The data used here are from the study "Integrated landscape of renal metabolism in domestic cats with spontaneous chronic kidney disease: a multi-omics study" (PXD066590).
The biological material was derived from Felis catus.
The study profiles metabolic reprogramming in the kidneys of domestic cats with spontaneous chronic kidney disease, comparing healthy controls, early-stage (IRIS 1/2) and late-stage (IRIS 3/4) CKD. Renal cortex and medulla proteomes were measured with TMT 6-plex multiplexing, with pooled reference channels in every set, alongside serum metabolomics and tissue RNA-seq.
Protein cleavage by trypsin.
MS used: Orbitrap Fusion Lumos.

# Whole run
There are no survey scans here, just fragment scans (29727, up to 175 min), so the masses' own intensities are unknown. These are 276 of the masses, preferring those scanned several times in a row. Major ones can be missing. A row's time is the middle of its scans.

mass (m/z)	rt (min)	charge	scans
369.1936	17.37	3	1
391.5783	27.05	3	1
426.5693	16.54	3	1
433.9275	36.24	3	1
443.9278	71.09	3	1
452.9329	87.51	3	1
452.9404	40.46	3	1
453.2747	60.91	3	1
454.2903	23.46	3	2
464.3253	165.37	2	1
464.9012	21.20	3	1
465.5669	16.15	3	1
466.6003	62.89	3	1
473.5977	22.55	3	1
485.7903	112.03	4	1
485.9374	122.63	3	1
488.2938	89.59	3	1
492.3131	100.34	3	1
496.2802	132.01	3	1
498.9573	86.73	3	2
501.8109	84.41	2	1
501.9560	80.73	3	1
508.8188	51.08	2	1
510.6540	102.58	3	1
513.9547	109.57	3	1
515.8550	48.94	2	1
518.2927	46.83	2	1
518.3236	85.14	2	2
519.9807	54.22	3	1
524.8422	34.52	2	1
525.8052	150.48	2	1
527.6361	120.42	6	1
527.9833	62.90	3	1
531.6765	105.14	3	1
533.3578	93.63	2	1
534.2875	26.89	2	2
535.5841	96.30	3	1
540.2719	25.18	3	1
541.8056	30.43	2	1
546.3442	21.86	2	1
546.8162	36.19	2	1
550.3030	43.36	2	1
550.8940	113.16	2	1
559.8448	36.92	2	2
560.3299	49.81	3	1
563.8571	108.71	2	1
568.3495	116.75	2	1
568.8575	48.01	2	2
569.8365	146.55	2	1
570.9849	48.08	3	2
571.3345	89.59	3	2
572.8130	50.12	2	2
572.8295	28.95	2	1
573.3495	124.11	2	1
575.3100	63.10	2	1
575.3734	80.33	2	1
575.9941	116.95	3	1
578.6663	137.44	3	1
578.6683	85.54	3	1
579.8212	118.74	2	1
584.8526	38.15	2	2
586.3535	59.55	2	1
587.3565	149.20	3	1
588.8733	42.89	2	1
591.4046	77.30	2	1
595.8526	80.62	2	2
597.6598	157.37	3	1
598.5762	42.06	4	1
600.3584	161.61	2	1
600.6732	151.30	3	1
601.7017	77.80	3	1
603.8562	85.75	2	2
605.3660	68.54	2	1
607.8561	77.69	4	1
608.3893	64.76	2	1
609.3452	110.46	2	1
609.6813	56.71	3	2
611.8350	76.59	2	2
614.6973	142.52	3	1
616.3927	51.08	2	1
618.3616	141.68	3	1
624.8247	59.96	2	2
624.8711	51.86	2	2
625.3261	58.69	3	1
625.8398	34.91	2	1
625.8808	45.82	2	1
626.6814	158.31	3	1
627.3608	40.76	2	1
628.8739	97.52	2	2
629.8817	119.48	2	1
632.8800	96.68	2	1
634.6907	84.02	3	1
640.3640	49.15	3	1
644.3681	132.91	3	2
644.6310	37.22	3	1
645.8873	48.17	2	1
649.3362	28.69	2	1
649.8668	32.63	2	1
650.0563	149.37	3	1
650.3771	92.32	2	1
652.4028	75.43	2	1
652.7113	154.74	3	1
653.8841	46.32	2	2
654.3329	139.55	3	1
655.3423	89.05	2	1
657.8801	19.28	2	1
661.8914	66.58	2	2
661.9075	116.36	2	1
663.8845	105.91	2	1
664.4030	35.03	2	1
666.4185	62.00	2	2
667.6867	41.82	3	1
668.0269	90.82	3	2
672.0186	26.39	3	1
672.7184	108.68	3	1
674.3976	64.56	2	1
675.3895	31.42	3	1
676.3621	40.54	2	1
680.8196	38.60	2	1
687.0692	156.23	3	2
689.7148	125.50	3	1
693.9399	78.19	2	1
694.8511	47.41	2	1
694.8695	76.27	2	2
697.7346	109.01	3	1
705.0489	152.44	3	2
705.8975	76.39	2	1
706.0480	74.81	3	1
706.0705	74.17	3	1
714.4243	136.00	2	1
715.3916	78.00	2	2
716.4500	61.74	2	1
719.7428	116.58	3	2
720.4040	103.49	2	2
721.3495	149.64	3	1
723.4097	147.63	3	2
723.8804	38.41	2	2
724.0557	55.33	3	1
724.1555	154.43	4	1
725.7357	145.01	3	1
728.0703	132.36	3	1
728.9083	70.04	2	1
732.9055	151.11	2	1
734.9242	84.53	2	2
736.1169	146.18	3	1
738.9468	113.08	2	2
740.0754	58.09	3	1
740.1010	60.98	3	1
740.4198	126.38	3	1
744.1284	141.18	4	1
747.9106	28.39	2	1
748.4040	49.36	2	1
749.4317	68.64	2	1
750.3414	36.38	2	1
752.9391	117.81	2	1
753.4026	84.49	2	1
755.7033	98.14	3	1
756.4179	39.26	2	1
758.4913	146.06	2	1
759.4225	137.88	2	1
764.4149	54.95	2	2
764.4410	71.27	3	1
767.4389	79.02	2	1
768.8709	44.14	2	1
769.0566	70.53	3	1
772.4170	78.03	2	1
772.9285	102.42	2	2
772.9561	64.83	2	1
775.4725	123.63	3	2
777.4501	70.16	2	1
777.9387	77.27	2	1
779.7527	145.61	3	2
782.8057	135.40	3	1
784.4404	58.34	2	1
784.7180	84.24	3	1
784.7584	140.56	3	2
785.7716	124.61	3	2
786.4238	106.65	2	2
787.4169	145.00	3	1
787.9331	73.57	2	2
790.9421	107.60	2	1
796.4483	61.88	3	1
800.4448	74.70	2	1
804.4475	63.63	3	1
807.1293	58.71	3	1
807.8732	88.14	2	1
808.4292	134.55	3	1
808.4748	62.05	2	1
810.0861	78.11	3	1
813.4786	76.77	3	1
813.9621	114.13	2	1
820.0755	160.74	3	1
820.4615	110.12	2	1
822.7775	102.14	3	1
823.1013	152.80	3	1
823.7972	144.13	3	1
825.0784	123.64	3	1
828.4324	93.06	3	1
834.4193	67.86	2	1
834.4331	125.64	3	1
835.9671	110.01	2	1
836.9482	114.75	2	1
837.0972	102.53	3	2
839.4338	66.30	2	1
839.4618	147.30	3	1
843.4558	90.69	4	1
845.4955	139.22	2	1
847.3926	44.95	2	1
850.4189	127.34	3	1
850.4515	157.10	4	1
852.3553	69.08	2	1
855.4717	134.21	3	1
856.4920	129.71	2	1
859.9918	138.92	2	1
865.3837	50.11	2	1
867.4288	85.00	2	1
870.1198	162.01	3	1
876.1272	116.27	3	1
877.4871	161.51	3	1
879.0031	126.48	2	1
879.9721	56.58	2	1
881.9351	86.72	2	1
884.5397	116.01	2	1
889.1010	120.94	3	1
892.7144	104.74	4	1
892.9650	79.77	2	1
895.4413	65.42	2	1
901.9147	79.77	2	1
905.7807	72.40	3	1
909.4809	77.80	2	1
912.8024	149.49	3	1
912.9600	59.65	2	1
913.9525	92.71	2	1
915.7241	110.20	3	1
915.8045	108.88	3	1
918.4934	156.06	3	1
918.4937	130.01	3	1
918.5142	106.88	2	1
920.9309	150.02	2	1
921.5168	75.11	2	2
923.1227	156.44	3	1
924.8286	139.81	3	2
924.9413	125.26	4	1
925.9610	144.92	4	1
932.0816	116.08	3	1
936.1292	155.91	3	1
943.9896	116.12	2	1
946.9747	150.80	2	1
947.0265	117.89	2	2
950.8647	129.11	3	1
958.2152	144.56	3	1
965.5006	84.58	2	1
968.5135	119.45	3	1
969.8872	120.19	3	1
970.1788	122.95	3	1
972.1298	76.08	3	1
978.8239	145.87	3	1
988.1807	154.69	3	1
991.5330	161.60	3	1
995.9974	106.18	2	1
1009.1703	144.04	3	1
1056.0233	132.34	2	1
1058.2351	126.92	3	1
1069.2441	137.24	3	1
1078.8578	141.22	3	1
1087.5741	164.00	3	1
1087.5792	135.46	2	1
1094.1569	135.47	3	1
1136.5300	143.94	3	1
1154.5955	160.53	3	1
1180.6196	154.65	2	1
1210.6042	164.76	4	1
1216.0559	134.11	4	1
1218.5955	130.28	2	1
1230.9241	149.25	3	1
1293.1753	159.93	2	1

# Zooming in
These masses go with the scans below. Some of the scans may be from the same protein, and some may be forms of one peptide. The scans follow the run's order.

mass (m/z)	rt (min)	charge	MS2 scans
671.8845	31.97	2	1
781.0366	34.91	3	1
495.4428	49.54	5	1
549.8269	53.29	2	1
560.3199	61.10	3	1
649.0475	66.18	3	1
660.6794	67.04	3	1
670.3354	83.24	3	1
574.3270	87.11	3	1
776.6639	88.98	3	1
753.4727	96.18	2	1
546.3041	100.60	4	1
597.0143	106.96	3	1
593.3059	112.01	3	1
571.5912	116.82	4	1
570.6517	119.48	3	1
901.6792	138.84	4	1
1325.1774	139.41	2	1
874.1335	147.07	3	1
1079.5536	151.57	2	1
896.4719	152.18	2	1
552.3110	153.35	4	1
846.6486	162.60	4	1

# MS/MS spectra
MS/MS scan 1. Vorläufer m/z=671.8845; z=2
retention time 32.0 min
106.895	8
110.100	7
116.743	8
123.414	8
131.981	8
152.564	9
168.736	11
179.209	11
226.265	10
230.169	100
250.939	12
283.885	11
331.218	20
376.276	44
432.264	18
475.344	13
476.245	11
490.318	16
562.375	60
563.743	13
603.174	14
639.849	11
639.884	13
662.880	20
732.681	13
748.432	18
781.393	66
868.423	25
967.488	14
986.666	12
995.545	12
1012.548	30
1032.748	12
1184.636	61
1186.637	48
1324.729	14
Fragment annotation:
y1+ +K(tmt)	376.276
y2+ +V	475.344
y3+ +S	562.375
y7+	1012.548
b1+ +(tmt)-T	331.218
b5+	781.393
b6+ +S	868.423
b7+ +V	967.488
a2+	432.264
prec-H2O++	662.880
whole tag	230.169
Best match: (tmt)-TEYSASVK(tmt) (confidence 95%)

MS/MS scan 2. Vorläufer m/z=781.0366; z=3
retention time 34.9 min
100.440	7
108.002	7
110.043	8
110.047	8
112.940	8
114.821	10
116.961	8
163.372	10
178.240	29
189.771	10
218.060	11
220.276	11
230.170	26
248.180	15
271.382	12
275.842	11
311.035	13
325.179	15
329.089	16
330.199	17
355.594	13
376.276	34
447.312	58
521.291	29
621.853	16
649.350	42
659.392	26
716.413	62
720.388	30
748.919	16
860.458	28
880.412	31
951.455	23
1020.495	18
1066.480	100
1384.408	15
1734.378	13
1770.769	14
Fragment annotation:
y1+ +K(tmt)	376.276
y2+ +A	447.312
y4+ +PD	659.392
y4++	330.199
y5+ +G	716.413
y7+ +GS	860.458
y8+ +C(cam)	1020.495
b2+ +(tmt)-QY	521.291
b3+ +Q	649.350
b4+ +A	720.388
b5+ +C(cam)	880.412
b6+ +A	951.455
b7+ +D	1066.480
internal-GC(cam)	218.060
whole tag	230.170
Best match: (tmt)-QYQAC(cam)ADPTGC(cam)GSGPDAK(tmt) (confidence 99%)
From: Dipeptidyl peptidase 7 (DPP7, A0ABI7YSY0)

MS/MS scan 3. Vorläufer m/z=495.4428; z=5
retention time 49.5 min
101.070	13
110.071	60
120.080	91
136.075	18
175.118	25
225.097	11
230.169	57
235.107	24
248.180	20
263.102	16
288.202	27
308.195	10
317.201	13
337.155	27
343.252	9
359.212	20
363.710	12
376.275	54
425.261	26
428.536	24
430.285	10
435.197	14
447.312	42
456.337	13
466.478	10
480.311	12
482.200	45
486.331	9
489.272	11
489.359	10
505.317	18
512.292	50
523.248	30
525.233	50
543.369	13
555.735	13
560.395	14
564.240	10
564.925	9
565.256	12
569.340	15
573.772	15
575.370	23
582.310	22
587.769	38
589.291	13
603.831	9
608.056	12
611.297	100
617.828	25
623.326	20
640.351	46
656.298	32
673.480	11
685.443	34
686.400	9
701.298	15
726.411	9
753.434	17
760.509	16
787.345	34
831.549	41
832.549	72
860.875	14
Fragment annotation:
y1+ +R	175.118
y2+ +L	288.202
y3+ +H	425.261
y4+ +S	512.292
y5+ +Q	640.351
y6+ +I	753.434
b1+ +(tmt)-E	359.212
b3+ +HD	611.297
b6++ +YRD	523.248
b7++ +E	587.769
b8++ +H	656.298
b10++ +FD	787.345
b10+++	525.233
b11++ +F	860.875
y5-NH3+	623.326
internal-SH	225.097
internal-FD-CO	235.107
internal-FD	263.102
internal-DYR	435.197
internal-YRDE	564.240
Q immonium	101.070
H immonium	110.071
F immonium	120.080
Y immonium	136.075
whole tag	230.169
Best match: (tmt)-EHDYRDEHFDFIQSHLR (confidence 50%); alternatively (tmt)-EHDYRDEHFDFIQSHIR (confidence 50%)
These differ only by I and L, which have the same mass.
From: Dynein light intermediate chain (DYNC1LI2, A0ABI7W4X0)

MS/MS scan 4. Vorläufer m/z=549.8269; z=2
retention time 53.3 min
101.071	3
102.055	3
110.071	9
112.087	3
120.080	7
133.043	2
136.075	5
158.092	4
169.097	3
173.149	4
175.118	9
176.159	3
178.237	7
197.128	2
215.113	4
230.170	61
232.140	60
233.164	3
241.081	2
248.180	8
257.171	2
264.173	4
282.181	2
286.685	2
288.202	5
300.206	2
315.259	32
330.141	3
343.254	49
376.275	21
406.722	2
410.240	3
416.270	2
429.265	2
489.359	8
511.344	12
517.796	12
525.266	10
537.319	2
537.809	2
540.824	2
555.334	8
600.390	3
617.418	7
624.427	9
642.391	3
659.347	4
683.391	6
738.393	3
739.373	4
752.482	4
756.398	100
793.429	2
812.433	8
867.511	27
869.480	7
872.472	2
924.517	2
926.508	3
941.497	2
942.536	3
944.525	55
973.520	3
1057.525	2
Fragment annotation:
y1+ +R	175.118
y2+ +G	232.140
y6+	659.347
y7+ +P	756.398
b1+ +(tmt)-I	343.254
b3+ +PA	511.344
b4+ +L	624.427
b5+ +Q	752.482
b6+ +D	867.511
y1-NH3+	158.092
y2-NH3+	215.113
y3-NH3+	330.141
y7-H2O+	738.393
y7-NH3+	739.373
a1+	315.259
prec-H2O++	540.824
internal-PA	169.097
internal-PAL	282.181
internal-PALQ	410.240
internal-PALQD	525.266
Q immonium	101.071
R-NH3 immonium	112.087
whole tag	230.170
Best match: (tmt)-IPALQDGR (confidence 99%)
From: Fatty acid synthase (FASN, A0ABI7YDG3)

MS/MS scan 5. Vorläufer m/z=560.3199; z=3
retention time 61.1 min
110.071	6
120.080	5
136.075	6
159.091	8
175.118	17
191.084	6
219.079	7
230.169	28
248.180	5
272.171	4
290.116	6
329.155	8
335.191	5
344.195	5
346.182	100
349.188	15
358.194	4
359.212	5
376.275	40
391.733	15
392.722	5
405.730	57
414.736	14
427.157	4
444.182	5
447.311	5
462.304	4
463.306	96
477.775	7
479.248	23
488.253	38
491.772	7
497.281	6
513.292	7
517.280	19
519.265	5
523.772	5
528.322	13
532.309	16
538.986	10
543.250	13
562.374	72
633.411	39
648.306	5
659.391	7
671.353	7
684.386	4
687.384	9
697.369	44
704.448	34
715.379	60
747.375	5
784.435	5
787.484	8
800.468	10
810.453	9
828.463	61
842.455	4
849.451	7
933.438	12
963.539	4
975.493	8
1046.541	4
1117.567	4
Fragment annotation:
y1+ +K(tmt)	376.275
y2+ +S	463.306
y3+ +V	562.374
y4+ +A	633.411
y5+ +A	704.448
b1+ +(tmt)-E	359.212
b3+ +TG	517.280
b5+ +PT	715.379
b6+ +L	828.463
b7+ +M(ox)	975.493
b8+ +A	1046.541
b9+ +A	1117.567
y6-CH4SO+	787.484
b5-H2O+	697.369
b6-H2O+	810.453
a5+	687.384
a6+	800.468
prec-CH4SO+++	538.986
internal-M(ox)A-CO	191.084
internal-M(ox)A	219.079
internal-M(ox)AA	290.116
whole tag	230.169
Best match: (tmt)-ETGPTLM(ox)AAVSK(tmt) (confidence 99%)
From: Fatty acid synthase (FASN, A0ABI7YDG3)

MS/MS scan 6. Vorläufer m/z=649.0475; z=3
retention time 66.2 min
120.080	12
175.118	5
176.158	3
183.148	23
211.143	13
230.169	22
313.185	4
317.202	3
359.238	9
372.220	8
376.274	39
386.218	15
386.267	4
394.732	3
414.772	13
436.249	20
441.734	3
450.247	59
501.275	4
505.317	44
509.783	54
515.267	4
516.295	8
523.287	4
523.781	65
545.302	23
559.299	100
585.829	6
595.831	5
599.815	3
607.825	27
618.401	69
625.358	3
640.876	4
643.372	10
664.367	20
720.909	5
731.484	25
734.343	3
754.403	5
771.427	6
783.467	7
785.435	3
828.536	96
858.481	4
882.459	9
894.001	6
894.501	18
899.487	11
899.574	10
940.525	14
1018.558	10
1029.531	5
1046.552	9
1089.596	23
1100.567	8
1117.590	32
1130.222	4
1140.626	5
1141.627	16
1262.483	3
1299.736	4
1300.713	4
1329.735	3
Fragment annotation:
y1+ +K(tmt)	376.274
y2+ +E	505.317
y3+ +L	618.401
y4+ +I	731.484
y5+ +P	828.536
y5++	414.772
y6+ +A	899.574
b1+ +(tmt)-R	386.267
b4+ +QQE	771.427
b4++	386.218
b5+ +Q	899.487
b5++	450.247
b6+ +F	1046.552
b6++	523.781
b7+ +A	1117.590
b7++	559.299
b8++ +P	607.825
b9++ +I	664.367
b10++ +L	720.909
b11++ +E	785.435
b3-NH3+	625.358
b3-NH3++	313.185
b4-NH3+	754.403
b5-NH3+	882.459
b5-NH3++	441.734
b6-NH3+	1029.531
b6-NH3++	515.267
b7-NH3+	1100.567
a6+	1018.558
a7+	1089.596
prec-NH3+++	643.372
internal-PI-CO	183.148
internal-PI	211.143
F immonium	120.080
whole tag	230.169
Best match: (tmt)-RQQEQFAPILEK(tmt) (confidence 99%)
From: Fatty acid synthase (FASN, A0ABI7YDG3)

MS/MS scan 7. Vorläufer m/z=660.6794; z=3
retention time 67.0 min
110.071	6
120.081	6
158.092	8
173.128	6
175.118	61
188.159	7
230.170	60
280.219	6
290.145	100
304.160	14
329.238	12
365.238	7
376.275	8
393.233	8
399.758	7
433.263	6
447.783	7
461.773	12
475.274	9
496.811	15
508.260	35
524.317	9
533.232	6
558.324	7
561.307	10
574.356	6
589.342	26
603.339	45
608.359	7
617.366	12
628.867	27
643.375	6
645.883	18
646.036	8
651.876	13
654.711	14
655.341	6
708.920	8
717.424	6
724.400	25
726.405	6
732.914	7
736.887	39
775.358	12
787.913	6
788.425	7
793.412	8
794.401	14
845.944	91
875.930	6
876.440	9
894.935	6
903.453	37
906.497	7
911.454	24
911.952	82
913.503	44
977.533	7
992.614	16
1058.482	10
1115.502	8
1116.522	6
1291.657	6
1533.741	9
Fragment annotation:
y1+ +R	175.118
y2+ +D	290.145
y4+ +QD	533.232
y6+ +LE	775.358
y8+ +PW	1058.482
y9+ +G	1115.502
y10++ +K(tmt)	736.887
y11++ +D	794.401
b1+ +(tmt)-Y	393.233
b2+ +D	508.260
b3++ +K(tmt)	433.263
b4++ +G	461.773
b6++ +PW	603.339
b8++ +LE	724.400
b9++ +Q	788.425
b10++ +D	845.944
b11++ +D	903.453
y1-NH3+	158.092
a1+	365.238
whole tag	230.170
Best match: (tmt)-YDK(tmt)GPWLEQDDR (confidence 99%)
From: NADH dehydrogenase [ubiquinone] 1 alpha subcomplex subunit 10, mitochondrial (NDUFA10, A0ABI7X5N5)

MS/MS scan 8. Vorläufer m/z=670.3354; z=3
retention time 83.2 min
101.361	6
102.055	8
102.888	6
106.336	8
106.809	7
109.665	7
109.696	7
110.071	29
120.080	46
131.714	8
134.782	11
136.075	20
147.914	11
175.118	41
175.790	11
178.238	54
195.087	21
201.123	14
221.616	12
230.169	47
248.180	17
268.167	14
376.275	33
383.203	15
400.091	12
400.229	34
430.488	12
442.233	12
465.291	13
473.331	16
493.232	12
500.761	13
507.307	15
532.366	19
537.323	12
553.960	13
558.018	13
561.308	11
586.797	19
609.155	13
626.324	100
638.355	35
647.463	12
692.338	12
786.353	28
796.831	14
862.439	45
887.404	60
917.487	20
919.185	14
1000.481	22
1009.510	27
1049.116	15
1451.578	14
Fragment annotation:
y1+ +R	175.118
y3+ +PQ	400.229
y5+ +PE	626.324
y6+ +C(cam)	786.353
y7+ +T	887.404
y8+ +L	1000.481
b2+ +GH	195.087
b7+	692.338
b9+ +VA	862.439
b10+ +F	1009.510
y3-NH3+	383.203
internal-TV	201.123
internal-PLG	268.167
E immonium	102.055
H immonium	110.071
F immonium	120.080
Best match: GHPLGETVAFLTC(cam)PEPQR (confidence 99%)
From: Fatty acid synthase (FASN, A0ABI7YDG3)

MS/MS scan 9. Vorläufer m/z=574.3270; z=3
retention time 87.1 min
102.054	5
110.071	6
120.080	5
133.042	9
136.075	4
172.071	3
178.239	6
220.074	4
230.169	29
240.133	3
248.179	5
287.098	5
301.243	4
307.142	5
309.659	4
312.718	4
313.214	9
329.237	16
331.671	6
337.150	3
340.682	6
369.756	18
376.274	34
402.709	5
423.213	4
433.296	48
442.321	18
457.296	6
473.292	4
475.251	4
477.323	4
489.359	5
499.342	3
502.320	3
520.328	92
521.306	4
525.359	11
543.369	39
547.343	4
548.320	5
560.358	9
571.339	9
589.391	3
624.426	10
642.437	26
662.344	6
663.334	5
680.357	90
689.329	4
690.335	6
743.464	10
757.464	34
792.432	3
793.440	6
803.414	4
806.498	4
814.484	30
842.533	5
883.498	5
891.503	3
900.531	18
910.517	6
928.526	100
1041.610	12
Fragment annotation:
y1+ +K(tmt)	376.274
y2+ +G	433.296
y3+ +S	520.328
y4+ +C(cam)	680.357
y4++	340.682
y5+ +I	793.440
b1+ +(tmt)-V	329.237
b2+ +I	442.321
b3+ +T	543.369
b4+ +V	642.437
b5+ +D	757.464
b6+ +G	814.484
b7+ +N	928.526
b8+ +I	1041.610
y3-H2O+	502.320
y4-H2O+	662.344
y4-NH3+	663.334
b3-H2O+	525.359
b4-H2O+	624.426
b7-H2O+	910.517
a1+	301.243
a7+	900.531
internal-GN	172.071
internal-DGN	287.098
C(cam) immonium	133.042
whole tag	230.169
Best match: (tmt)-VITVDGNIC(cam)SGK(tmt) (confidence 99%)
From: NADH dehydrogenase [ubiquinone] 1 alpha subcomplex subunit 10, mitochondrial (NDUFA10, A0ABI7X5N5)

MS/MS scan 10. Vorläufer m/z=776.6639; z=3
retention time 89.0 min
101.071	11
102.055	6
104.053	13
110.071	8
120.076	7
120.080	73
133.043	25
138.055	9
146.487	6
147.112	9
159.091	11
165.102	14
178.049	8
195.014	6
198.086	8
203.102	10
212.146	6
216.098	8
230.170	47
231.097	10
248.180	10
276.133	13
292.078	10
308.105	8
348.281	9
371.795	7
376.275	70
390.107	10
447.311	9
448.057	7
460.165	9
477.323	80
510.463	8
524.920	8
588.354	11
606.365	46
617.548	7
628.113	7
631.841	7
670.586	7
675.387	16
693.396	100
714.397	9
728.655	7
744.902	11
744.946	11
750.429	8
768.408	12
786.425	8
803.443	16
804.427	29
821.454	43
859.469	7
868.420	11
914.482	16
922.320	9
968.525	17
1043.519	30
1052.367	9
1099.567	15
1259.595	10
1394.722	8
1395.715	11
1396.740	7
Fragment annotation: -
Best match: none found

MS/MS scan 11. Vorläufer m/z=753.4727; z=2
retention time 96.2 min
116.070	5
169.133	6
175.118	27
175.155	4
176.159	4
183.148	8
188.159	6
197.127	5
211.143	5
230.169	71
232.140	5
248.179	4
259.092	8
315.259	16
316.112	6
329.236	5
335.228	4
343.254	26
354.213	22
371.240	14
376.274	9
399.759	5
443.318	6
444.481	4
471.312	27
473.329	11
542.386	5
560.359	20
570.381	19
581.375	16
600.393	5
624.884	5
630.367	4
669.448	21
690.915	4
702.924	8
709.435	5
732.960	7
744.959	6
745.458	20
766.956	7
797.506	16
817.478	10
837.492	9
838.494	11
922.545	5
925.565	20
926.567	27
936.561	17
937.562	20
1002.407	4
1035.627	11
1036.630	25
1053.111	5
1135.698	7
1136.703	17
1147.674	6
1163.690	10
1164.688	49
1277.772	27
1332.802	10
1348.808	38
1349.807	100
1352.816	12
Fragment annotation:
y1+ +R	175.118
y3+ +PV	371.240
y5+ +PL	581.375
y6+ +Q	709.435
y7+ +Q	837.492
y8+ +V	936.561
y9+ +V	1035.627
y10+ +Q	1163.690
b1+ +(tmt)-L	343.254
b2+ +Q	471.312
b3+ +V	570.381
b4+ +V	669.448
b5+ +Q	797.506
b6+ +Q	925.565
b8+ +PL	1135.698
y3-NH3+	354.213
a1+	315.259
a2+	443.318
a3+	542.386
prec-NH3++	744.959
whole tag	230.169
y8+ isotope	937.562
Best match: (tmt)-LQVVQQPLPVR (confidence 99%)
From: Fatty acid synthase (FASN, A0ABI7YDG3)

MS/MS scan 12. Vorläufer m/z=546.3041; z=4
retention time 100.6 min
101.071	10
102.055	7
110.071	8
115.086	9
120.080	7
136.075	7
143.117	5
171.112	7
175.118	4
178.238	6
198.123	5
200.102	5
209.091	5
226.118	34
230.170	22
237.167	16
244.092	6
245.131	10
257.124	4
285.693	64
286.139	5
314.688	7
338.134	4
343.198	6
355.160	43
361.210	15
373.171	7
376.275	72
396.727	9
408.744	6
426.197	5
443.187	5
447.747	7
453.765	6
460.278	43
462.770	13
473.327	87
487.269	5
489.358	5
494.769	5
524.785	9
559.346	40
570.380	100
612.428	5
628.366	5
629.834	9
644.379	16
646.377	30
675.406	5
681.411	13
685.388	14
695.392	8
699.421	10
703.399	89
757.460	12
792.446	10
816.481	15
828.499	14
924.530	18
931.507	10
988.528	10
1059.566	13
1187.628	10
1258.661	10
Fragment annotation:
y1+ +K(tmt)	376.275
y2+ +P	473.327
y2++	237.167
y3+ +P	570.380
y3++	285.693
y4+ +E	699.421
y6+ +PQ	924.530
y6++	462.770
b1+ +(tmt)-M	361.210
b2+ +V	460.278
b3+ +V	559.346
b4+ +S	646.377
b5+ +G	703.399
b6+ +L	816.481
b7+ +D	931.507
b8+ +G	988.528
b9+ +A	1059.566
b10+ +Q	1187.628
b11+ +A	1258.661
y4-H2O+	681.411
y6-H2O++	453.765
b4-H2O+	628.366
b5-H2O+	685.388
a5+	675.406
internal-GL-CO	143.117
internal-GL	171.112
internal-PQ-CO	198.123
internal-AQ	200.102
internal-PQ	226.118
internal-DGA	244.092
internal-GAQ	257.124
internal-GLD	286.139
internal-VVSG	343.198
internal-PQE	355.160
internal-SGLD	373.171
internal-APQE	426.197
Q immonium	101.071
E immonium	102.055
whole tag	230.170
Best match: (tmt)-MVVSGLDGAQAPQEPPK(tmt) (confidence 99%)
From: Fatty acid synthase (FASN, A0ABI7YDG3)

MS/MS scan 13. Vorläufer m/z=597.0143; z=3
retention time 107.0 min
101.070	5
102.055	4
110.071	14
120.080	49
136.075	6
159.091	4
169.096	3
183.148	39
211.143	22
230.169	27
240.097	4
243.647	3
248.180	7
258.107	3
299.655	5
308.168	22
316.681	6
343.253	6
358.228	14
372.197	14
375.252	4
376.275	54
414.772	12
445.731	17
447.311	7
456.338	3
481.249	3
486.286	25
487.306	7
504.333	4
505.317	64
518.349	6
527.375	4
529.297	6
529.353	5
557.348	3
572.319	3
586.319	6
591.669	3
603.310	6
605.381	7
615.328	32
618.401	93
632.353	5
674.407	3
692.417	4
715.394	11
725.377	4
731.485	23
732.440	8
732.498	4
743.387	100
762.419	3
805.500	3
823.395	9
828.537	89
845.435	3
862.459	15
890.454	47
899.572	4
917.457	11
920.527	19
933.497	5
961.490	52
Relative to scan 6, this peptide measures about 156.10 Da lighter. Recurring here: scan 6's y1+, y2+, y3+, y4+, y5+, y5++ and y6+. Shifted by that mass: scan 6's b4+ to 615.328 (b3+ here), b5+ to 743.387 (b4+ here), b6+ to 890.454 (b5+ here), b7+ to 961.490 (b6+ here).
Fragment annotation:
y1+ +K(tmt)	376.275
y2+ +E	505.317
y3+ +L	618.401
y4+ +I	731.485
y5+ +P	828.537
y5++	414.772
y6+ +A	899.572
b1+ +(tmt)-Q	358.228
b2+ +Q	486.286
b3+ +E	615.328
b4+ +Q	743.387
b5+ +F	890.454
b6+ +A	961.490
y2-H2O+	487.306
b4-H2O+	725.377
a4+	715.394
a5+	862.459
a6+	933.497
internal-AP	169.096
internal-PI-CO	183.148
internal-PI	211.143
internal-QE-H2O	240.097
internal-QE	258.107
Q immonium	101.070
E immonium	102.055
F immonium	120.080
whole tag	230.169
Best match: (tmt)-QQEQFAPILEK(tmt) (confidence 99%)
From: Fatty acid synthase (FASN, A0ABI7YDG3)

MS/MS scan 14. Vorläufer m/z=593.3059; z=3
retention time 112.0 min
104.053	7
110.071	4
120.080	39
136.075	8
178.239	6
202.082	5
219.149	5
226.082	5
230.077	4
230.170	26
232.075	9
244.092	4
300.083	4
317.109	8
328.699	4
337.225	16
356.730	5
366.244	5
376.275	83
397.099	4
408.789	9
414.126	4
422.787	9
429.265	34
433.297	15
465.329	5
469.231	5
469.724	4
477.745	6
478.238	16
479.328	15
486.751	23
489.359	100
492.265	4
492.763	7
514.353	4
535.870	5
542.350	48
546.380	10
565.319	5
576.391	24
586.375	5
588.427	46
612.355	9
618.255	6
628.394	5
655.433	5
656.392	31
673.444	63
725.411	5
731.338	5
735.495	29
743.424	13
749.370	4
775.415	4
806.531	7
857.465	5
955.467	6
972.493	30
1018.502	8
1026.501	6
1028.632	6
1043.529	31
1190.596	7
Fragment annotation:
y1+ +K(tmt)	376.275
y2+ +L	489.359
y3+ +S	576.391
y4+ +P	673.444
y4++	337.225
b2+ +AC(cam)	232.075
b6+	618.255
b7+ +L	731.338
y4-H2O+	655.433
M immonium	104.053
whole tag	230.170
Best match: AC(cam)VDTALENMPSLK(tmt) (confidence 99%)
From: Fatty acid synthase (FASN, A0ABI7YDG3)

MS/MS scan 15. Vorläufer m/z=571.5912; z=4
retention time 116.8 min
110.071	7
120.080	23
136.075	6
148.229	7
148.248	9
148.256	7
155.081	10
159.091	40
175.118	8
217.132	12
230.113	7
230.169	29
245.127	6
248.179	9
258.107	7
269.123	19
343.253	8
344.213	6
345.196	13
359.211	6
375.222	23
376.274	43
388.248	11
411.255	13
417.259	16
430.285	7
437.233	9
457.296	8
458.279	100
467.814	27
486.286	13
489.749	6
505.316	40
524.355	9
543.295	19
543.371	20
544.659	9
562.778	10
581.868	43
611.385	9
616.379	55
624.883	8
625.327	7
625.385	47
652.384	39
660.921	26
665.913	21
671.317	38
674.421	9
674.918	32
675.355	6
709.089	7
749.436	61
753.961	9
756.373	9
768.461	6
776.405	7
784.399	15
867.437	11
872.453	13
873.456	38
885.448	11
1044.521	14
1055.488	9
Fragment annotation:
y1+ +K(tmt)	376.274
y2+ +E	505.316
y3+ +F	652.384
y4+ +P	749.436
y4++	375.222
b1+ +(tmt)-I	343.253
b4++ +K(tmt)PH	467.814
b5++ +I	524.355
b6++ +D	581.868
b6+++	388.248
b7++ +S	625.385
b7+++	417.259
b8++ +V	674.918
b10+++ +WP	544.659
b7-H2O++	616.379
b8-H2O++	665.913
internal-PF-CO	217.132
internal-PF	245.127
H immonium	110.071
F immonium	120.080
W immonium	159.091
whole tag	230.169
Best match: (tmt)-IK(tmt)PHIDSVWPFEK(tmt) (confidence 99%)
From: Enoyl reductase (ER) domain-containing protein (VAT1, A0ABI7WPM1)

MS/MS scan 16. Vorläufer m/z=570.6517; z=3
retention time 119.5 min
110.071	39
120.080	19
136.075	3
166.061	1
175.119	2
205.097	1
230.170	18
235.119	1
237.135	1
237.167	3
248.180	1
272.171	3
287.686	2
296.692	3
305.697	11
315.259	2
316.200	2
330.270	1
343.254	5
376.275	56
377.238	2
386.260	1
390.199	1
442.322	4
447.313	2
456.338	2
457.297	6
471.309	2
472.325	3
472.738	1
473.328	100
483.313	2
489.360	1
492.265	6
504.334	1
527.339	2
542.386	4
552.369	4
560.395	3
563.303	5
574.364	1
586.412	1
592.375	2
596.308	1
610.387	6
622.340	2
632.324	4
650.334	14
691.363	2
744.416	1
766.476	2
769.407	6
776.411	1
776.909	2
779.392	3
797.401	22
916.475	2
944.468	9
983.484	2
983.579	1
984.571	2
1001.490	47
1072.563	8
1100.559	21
Fragment annotation:
y1+ +K(tmt)	376.275
y2+ +P	473.328
y2++	237.167
y3+ +H	610.387
y3++	305.697
y5+ +GV	766.476
b1+ +(tmt)-F	377.238
b2+ +D	492.265
b3+ +A	563.303
b4+ +S	650.334
b5+ +F	797.401
b6+ +F	944.468
b7+ +G	1001.490
b8+ +V	1100.559
y3-H2O+	592.375
b4-H2O+	632.324
b5-H2O+	779.392
b7-H2O+	983.484
a4+	622.340
a5+	769.407
a6+	916.475
a8+	1072.563
internal-FG	205.097
internal-HP	235.119
internal-VH	237.135
H immonium	110.071
F immonium	120.080
whole tag	230.170
Best match: (tmt)-FDASFFGVHPK(tmt) (confidence 99%)
From: Fatty acid synthase (FASN, A0ABI7YDG3)

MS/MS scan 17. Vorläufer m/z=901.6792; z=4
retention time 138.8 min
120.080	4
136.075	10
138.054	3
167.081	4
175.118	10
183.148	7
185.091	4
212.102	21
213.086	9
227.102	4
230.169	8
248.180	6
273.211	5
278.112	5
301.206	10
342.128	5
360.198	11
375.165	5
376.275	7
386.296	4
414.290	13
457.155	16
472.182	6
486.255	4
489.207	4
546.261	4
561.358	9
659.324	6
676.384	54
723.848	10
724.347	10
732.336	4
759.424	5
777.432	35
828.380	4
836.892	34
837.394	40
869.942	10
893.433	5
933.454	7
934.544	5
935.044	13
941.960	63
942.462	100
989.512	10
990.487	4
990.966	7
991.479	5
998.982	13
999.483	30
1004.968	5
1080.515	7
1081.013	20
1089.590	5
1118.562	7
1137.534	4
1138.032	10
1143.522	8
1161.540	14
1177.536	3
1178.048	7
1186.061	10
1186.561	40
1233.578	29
Fragment annotation:
y1+ +R	175.118
y3+ +GQ	360.198
y5+ +GE	546.261
y6+ +W	732.336
y11+	1161.540
y12++ +R	659.324
y13++ +E	723.848
y15++ +PE	836.892
y16++ +L	893.433
y17++ +P	941.960
y18++ +N	998.982
y19++ +Y	1080.515
y20++ +N	1137.534
y21++ +P	1186.061
b1+ +(tmt)-A	301.206
b2+ +I	414.290
b3+ +F	561.358
b4+ +D	676.384
b5+ +T	777.432
b7+ +PD	989.512
b8+ +E	1118.562
b9+ +D	1233.578
y11-H2O+	1143.522
y15-NH3++	828.380
y17-NH3++	933.454
y21-NH3++	1177.536
b5-H2O+	759.424
a1+	273.211
a2+	386.296
internal-PD-CO	185.091
internal-PN	212.102
internal-PD	213.086
internal-PE	227.102
internal-NY	278.112
internal-PDE	342.128
internal-PNY	375.165
internal-PDED	457.155
internal-PNYN	489.207
F immonium	120.080
Y immonium	136.075
whole tag	230.169
y13++ isotope	724.347
y15++ isotope	837.394
y17++ isotope	942.462
y18++ isotope	999.483
y20++ isotope	1138.032
y21-NH3++ isotope	1178.048
Best match: (tmt)-AIFDTPDEDPNYNPLPEERPGGFAWGEGQR (confidence 99%)
From: Derlin (DERL2, A0ABI7YH38)

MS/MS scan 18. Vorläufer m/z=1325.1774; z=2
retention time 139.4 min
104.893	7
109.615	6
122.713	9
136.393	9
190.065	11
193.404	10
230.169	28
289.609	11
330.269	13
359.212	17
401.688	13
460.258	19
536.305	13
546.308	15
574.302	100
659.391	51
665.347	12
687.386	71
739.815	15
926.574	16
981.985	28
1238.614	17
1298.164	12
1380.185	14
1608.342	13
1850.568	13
Fragment annotation:
y2+ +C(cam)K(tmt)	536.305
y3+ +E	665.347
b1+ +(tmt)-E	359.212
b2+ +T	460.258
b3+ +N	574.302
b4+ +I	687.386
a3+	546.308
a4+	659.391
whole tag	230.169
Best match: (tmt)-ETNIPPGTMAAVGLSWEEC(cam)K(tmt) picked at isotope +1 (confidence 90%)
From: Fatty acid synthase (FASN, A0ABI7YDG3)

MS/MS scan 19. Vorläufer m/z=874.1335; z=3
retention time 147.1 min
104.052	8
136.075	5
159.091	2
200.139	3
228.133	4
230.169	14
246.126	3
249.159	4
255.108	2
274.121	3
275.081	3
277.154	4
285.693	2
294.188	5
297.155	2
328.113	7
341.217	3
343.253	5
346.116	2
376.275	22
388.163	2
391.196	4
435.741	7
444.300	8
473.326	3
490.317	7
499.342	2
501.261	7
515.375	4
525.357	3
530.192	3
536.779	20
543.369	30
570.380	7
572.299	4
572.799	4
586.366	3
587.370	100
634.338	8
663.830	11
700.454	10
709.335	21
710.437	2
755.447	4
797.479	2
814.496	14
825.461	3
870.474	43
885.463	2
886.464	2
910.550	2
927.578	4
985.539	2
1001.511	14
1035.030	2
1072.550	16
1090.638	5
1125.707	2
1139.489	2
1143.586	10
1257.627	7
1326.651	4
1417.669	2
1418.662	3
Fragment annotation:
y1+ +K(tmt)	376.275
y2+ +N	490.317
y3+ +P	587.370
y3++	294.188
y4+ +I	700.454
y5+ +N	814.496
y6+ +L	927.578
y7+ +Y	1090.638
b1+ +(tmt)-L	343.253
b2+ +T	444.300
b3+ +V	543.369
b5+ +PD	755.447
b6+ +D	870.474
b7+ +M	1001.511
b8+ +A	1072.550
b9+ +A	1143.586
b10+ +N	1257.627
b11+ +C(cam)	1417.669
y6-NH3+	910.550
b3-H2O+	525.357
a3+	515.375
internal-LN-CO	200.139
internal-LN	228.133
internal-C(cam)I-CO	246.126
internal-IY-CO	249.159
internal-C(cam)I	274.121
internal-NC(cam)	275.081
internal-IY	277.154
internal-PDD	328.113
internal-LNI	341.217
internal-ANC(cam)	346.116
internal-NC(cam)I	388.163
internal-YLN	391.196
internal-PDDMA	530.192
M immonium	104.052
Y immonium	136.075
whole tag	230.169
b11+ isotope	1418.662
Best match: (tmt)-LTVPDDMAANC(cam)IYLNIPNK(tmt) (confidence 99%)
From: Dimethylargininase (DDAH1, A0ABI7YPM5)

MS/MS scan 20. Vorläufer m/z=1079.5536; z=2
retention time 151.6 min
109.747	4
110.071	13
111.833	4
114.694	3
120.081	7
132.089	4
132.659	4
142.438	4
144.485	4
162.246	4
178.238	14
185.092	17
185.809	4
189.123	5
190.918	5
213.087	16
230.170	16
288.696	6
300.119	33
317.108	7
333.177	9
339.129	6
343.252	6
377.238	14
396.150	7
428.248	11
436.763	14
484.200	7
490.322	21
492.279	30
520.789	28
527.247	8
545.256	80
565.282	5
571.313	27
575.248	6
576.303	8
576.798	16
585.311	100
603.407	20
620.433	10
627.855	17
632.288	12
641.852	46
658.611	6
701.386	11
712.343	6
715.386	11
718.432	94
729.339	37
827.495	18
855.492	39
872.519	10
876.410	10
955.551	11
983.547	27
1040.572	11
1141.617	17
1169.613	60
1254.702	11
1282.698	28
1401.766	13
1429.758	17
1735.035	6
Fragment annotation:
y2+ +GL	189.123
y4+ +SG	333.177
y6+ +PD	545.256
y7+ +S	632.288
y8+ +P	729.339
y9+ +F	876.410
b1+ +(tmt)-F	377.238
b2+ +L	490.322
b3+ +L	603.407
b4+ +D	718.432
b5+ +H	855.492
b6+ +Q	983.547
b7+ +G	1040.572
b8+ +E	1169.613
b9+ +L	1282.698
b9++	641.852
b10+ +F	1429.758
b10++	715.386
y6-H2O+	527.247
a5+	827.495
a6+	955.551
a8+	1141.617
a9+	1254.702
a10+	1401.766
internal-PS	185.092
internal-PD	213.087
internal-SPD	300.119
internal-DSGG	317.108
internal-PSPDS	484.200
H immonium	110.071
F immonium	120.081
whole tag	230.170
Best match: (tmt)-FLLDHQGELFPSPDSGGL (confidence 99%)
From: Rho GTPase activating protein 1 (ARHGAP1, A0ABI7XR39)

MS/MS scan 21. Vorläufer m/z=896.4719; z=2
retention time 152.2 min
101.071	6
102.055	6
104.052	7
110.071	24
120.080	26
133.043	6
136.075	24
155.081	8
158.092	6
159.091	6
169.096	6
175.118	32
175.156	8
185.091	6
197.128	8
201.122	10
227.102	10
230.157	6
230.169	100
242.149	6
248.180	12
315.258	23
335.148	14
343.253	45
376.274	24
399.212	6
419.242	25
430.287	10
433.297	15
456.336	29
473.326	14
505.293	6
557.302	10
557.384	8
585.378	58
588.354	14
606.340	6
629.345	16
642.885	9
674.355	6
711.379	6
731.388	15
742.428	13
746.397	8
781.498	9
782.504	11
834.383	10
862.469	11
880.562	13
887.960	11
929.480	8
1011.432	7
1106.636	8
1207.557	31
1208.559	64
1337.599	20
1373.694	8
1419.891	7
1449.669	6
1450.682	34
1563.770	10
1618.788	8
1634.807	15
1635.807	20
Fragment annotation:
y1+ +R	175.118
y3+ +ML	419.242
y8+	1011.432
y10+ +PV	1207.557
b1+ +(tmt)-L	343.253
b2+ +L	456.336
b3+ +E	585.378
b5+ +PV	781.498
b6+ +V	880.562
b10+	1373.694
y1-NH3+	158.092
a1+	315.258
a3+	557.384
prec-NH3++	887.960
E immonium	102.055
M immonium	104.052
C(cam) immonium	133.043
whole tag	230.169
Best match: (tmt)-LLEPVVC(cam)MSDMLR (confidence 99%)
From: vesicle-fusing ATPase (VPS4B, A0ABI7X8V3)

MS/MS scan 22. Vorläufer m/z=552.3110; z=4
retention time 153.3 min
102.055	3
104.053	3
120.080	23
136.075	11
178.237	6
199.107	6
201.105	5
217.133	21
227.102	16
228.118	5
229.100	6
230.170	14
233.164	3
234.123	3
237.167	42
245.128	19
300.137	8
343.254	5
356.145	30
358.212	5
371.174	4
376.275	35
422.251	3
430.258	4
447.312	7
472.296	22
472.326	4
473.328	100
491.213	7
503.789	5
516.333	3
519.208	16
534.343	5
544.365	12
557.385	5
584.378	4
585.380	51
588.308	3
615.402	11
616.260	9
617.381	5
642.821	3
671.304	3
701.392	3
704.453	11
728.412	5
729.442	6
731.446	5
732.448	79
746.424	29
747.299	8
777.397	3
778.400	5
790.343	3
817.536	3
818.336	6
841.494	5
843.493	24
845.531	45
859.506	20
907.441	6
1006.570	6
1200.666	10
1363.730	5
Fragment annotation:
y1+ +K(tmt)	376.275
y2+ +P	473.328
y2++	237.167
y3+ +A	544.365
y4+ +A	615.402
y6+ +PM	843.493
y6++	422.251
b1+ +(tmt)-L	343.254
b2+ +E	472.296
b3+ +L	585.380
b4+ +F	732.448
b5+ +L	845.531
b8+ +PEE	1200.666
b9+ +Y	1363.730
a3+	557.385
a4+	704.453
a5+	817.536
internal-PE-CO	199.107
internal-PM-CO	201.105
internal-PE	227.102
internal-PM	229.100
internal-PMA	300.137
internal-PEE	356.145
internal-FLP	358.212
internal-PMAA	371.174
internal-PEEY	519.208
internal-PEEYP	616.260
internal-PEEYPM	747.299
E immonium	102.055
M immonium	104.053
F immonium	120.080
Y immonium	136.075
whole tag	230.170
Best match: (tmt)-LELFLPEEYPMAAPK(tmt) (confidence 99%)
From: Ubiquitin conjugating enzyme E2 N (UBE2N, A0ABI7ZMK5)

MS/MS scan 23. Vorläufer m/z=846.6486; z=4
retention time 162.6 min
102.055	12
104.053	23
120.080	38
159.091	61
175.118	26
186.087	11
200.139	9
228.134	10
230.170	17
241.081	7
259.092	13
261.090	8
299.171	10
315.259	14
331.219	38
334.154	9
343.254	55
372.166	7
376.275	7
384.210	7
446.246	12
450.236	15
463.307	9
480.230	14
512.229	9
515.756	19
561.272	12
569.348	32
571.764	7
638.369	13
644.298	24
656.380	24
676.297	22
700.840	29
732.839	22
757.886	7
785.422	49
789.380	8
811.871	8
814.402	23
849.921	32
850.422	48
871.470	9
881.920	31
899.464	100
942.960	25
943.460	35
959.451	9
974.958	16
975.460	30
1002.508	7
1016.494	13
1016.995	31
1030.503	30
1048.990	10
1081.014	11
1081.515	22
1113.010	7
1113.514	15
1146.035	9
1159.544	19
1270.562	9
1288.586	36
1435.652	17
Fragment annotation:
y1+ +R	175.118
y2+ +R	331.219
y3+ +D	446.246
y4+ +D	561.272
y5+ +D	676.297
y8++ +M(ox)VT	512.229
y13++	732.839
y14++ +L	789.380
y16++ +AN	881.920
y17++ +W	974.958
y19++ +EF	1113.010
b1+ +(tmt)-L	343.254
b3+ +PE	569.348
b4+ +S	656.380
b5+ +E	785.422
b6+ +N	899.464
b7+ +M	1030.503
b8+ +E	1159.544
b9+ +E	1288.586
b10+ +F	1435.652
y8-CH4SO+	959.451
y8-CH4SO++	480.230
y13-CH4SO++	700.840
y16-CH4SO++	849.921
y17-CH4SO++	942.960
y19-CH4SO++	1081.014
b4-H2O+	638.369
a1+	315.259
a6+	871.470
a7+	1002.508
internal-AN	186.087
internal-NL-CO	200.139
internal-NL	228.134
internal-EE-H2O	241.081
internal-EE	259.092
internal-ME	261.090
internal-ANL	299.171
internal-FW	334.154
internal-WAN	372.166
E immonium	102.055
M immonium	104.053
F immonium	120.080
W immonium	159.091
whole tag	230.170
y16-CH4SO++ isotope	850.422
y17-CH4SO++ isotope	943.460
y17++ isotope	975.460
y19-CH4SO++ isotope	1081.515
y19++ isotope	1113.514
Best match: (tmt)-LPESENMEEFWANLIGGVDM(ox)VTDDDRR (confidence 99%)
From: Fatty acid synthase (FASN, A0ABI7YDG3)

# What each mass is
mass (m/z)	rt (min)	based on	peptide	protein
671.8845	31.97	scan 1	(tmt)-TEYSASVK(tmt)	-
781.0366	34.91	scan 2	(tmt)-QYQAC(cam)ADPTGC(cam)GSGPDAK(tmt)	DPP7
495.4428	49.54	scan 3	(tmt)-EHDYRDEHFDFIQSHLR (I or L uncertain)	DYNC1LI2
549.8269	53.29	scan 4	(tmt)-IPALQDGR	FASN
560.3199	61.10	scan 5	(tmt)-ETGPTLM(ox)AAVSK(tmt)	FASN
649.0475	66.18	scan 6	(tmt)-RQQEQFAPILEK(tmt)	FASN
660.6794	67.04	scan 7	(tmt)-YDK(tmt)GPWLEQDDR	NDUFA10
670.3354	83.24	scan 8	GHPLGETVAFLTC(cam)PEPQR	FASN
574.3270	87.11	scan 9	(tmt)-VITVDGNIC(cam)SGK(tmt)	NDUFA10
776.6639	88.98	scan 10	no label	-
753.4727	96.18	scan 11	(tmt)-LQVVQQPLPVR	FASN
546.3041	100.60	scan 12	(tmt)-MVVSGLDGAQAPQEPPK(tmt)	FASN
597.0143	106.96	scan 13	(tmt)-QQEQFAPILEK(tmt)	FASN
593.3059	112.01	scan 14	AC(cam)VDTALENMPSLK(tmt)	FASN
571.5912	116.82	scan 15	(tmt)-IK(tmt)PHIDSVWPFEK(tmt)	VAT1
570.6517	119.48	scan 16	(tmt)-FDASFFGVHPK(tmt)	FASN
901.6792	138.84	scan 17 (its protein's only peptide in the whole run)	(tmt)-AIFDTPDEDPNYNPLPEERPGGFAWGEGQR	DERL2 (rests on one peptide)
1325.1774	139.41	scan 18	(tmt)-ETNIPPGTMAAVGLSWEEC(cam)K(tmt) picked at isotope +1	FASN
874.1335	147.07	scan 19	(tmt)-LTVPDDMAANC(cam)IYLNIPNK(tmt)	DDAH1
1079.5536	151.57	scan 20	(tmt)-FLLDHQGELFPSPDSGGL	ARHGAP1
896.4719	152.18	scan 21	(tmt)-LLEPVVC(cam)MSDMLR	VPS4B
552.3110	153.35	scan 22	(tmt)-LELFLPEEYPMAAPK(tmt)	UBE2N
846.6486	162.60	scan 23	(tmt)-LPESENMEEFWANLIGGVDM(ox)VTDDDRR	FASN

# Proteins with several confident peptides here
- Scans 4, 5, 6, 8, 11, 12, 13, 14, 16, 18 and 23: 11 peptides of Fatty acid synthase (FASN, A0ABI7YDG3). These scans cover residues 166-192, 213-223, 519-537, 765-784, 1260-1271, 1314-1330, 1381-1394, 1505-1522 and 2022-2033 of its 2668 residues.
- Scans 7 and 9: 2 peptides of NADH dehydrogenase [ubiquinone] 1 alpha subcomplex subunit 10, mitochondrial (NDUFA10, A0ABI7X5N5). These scans cover residues 59-70 and 278-289 of its 455 residues.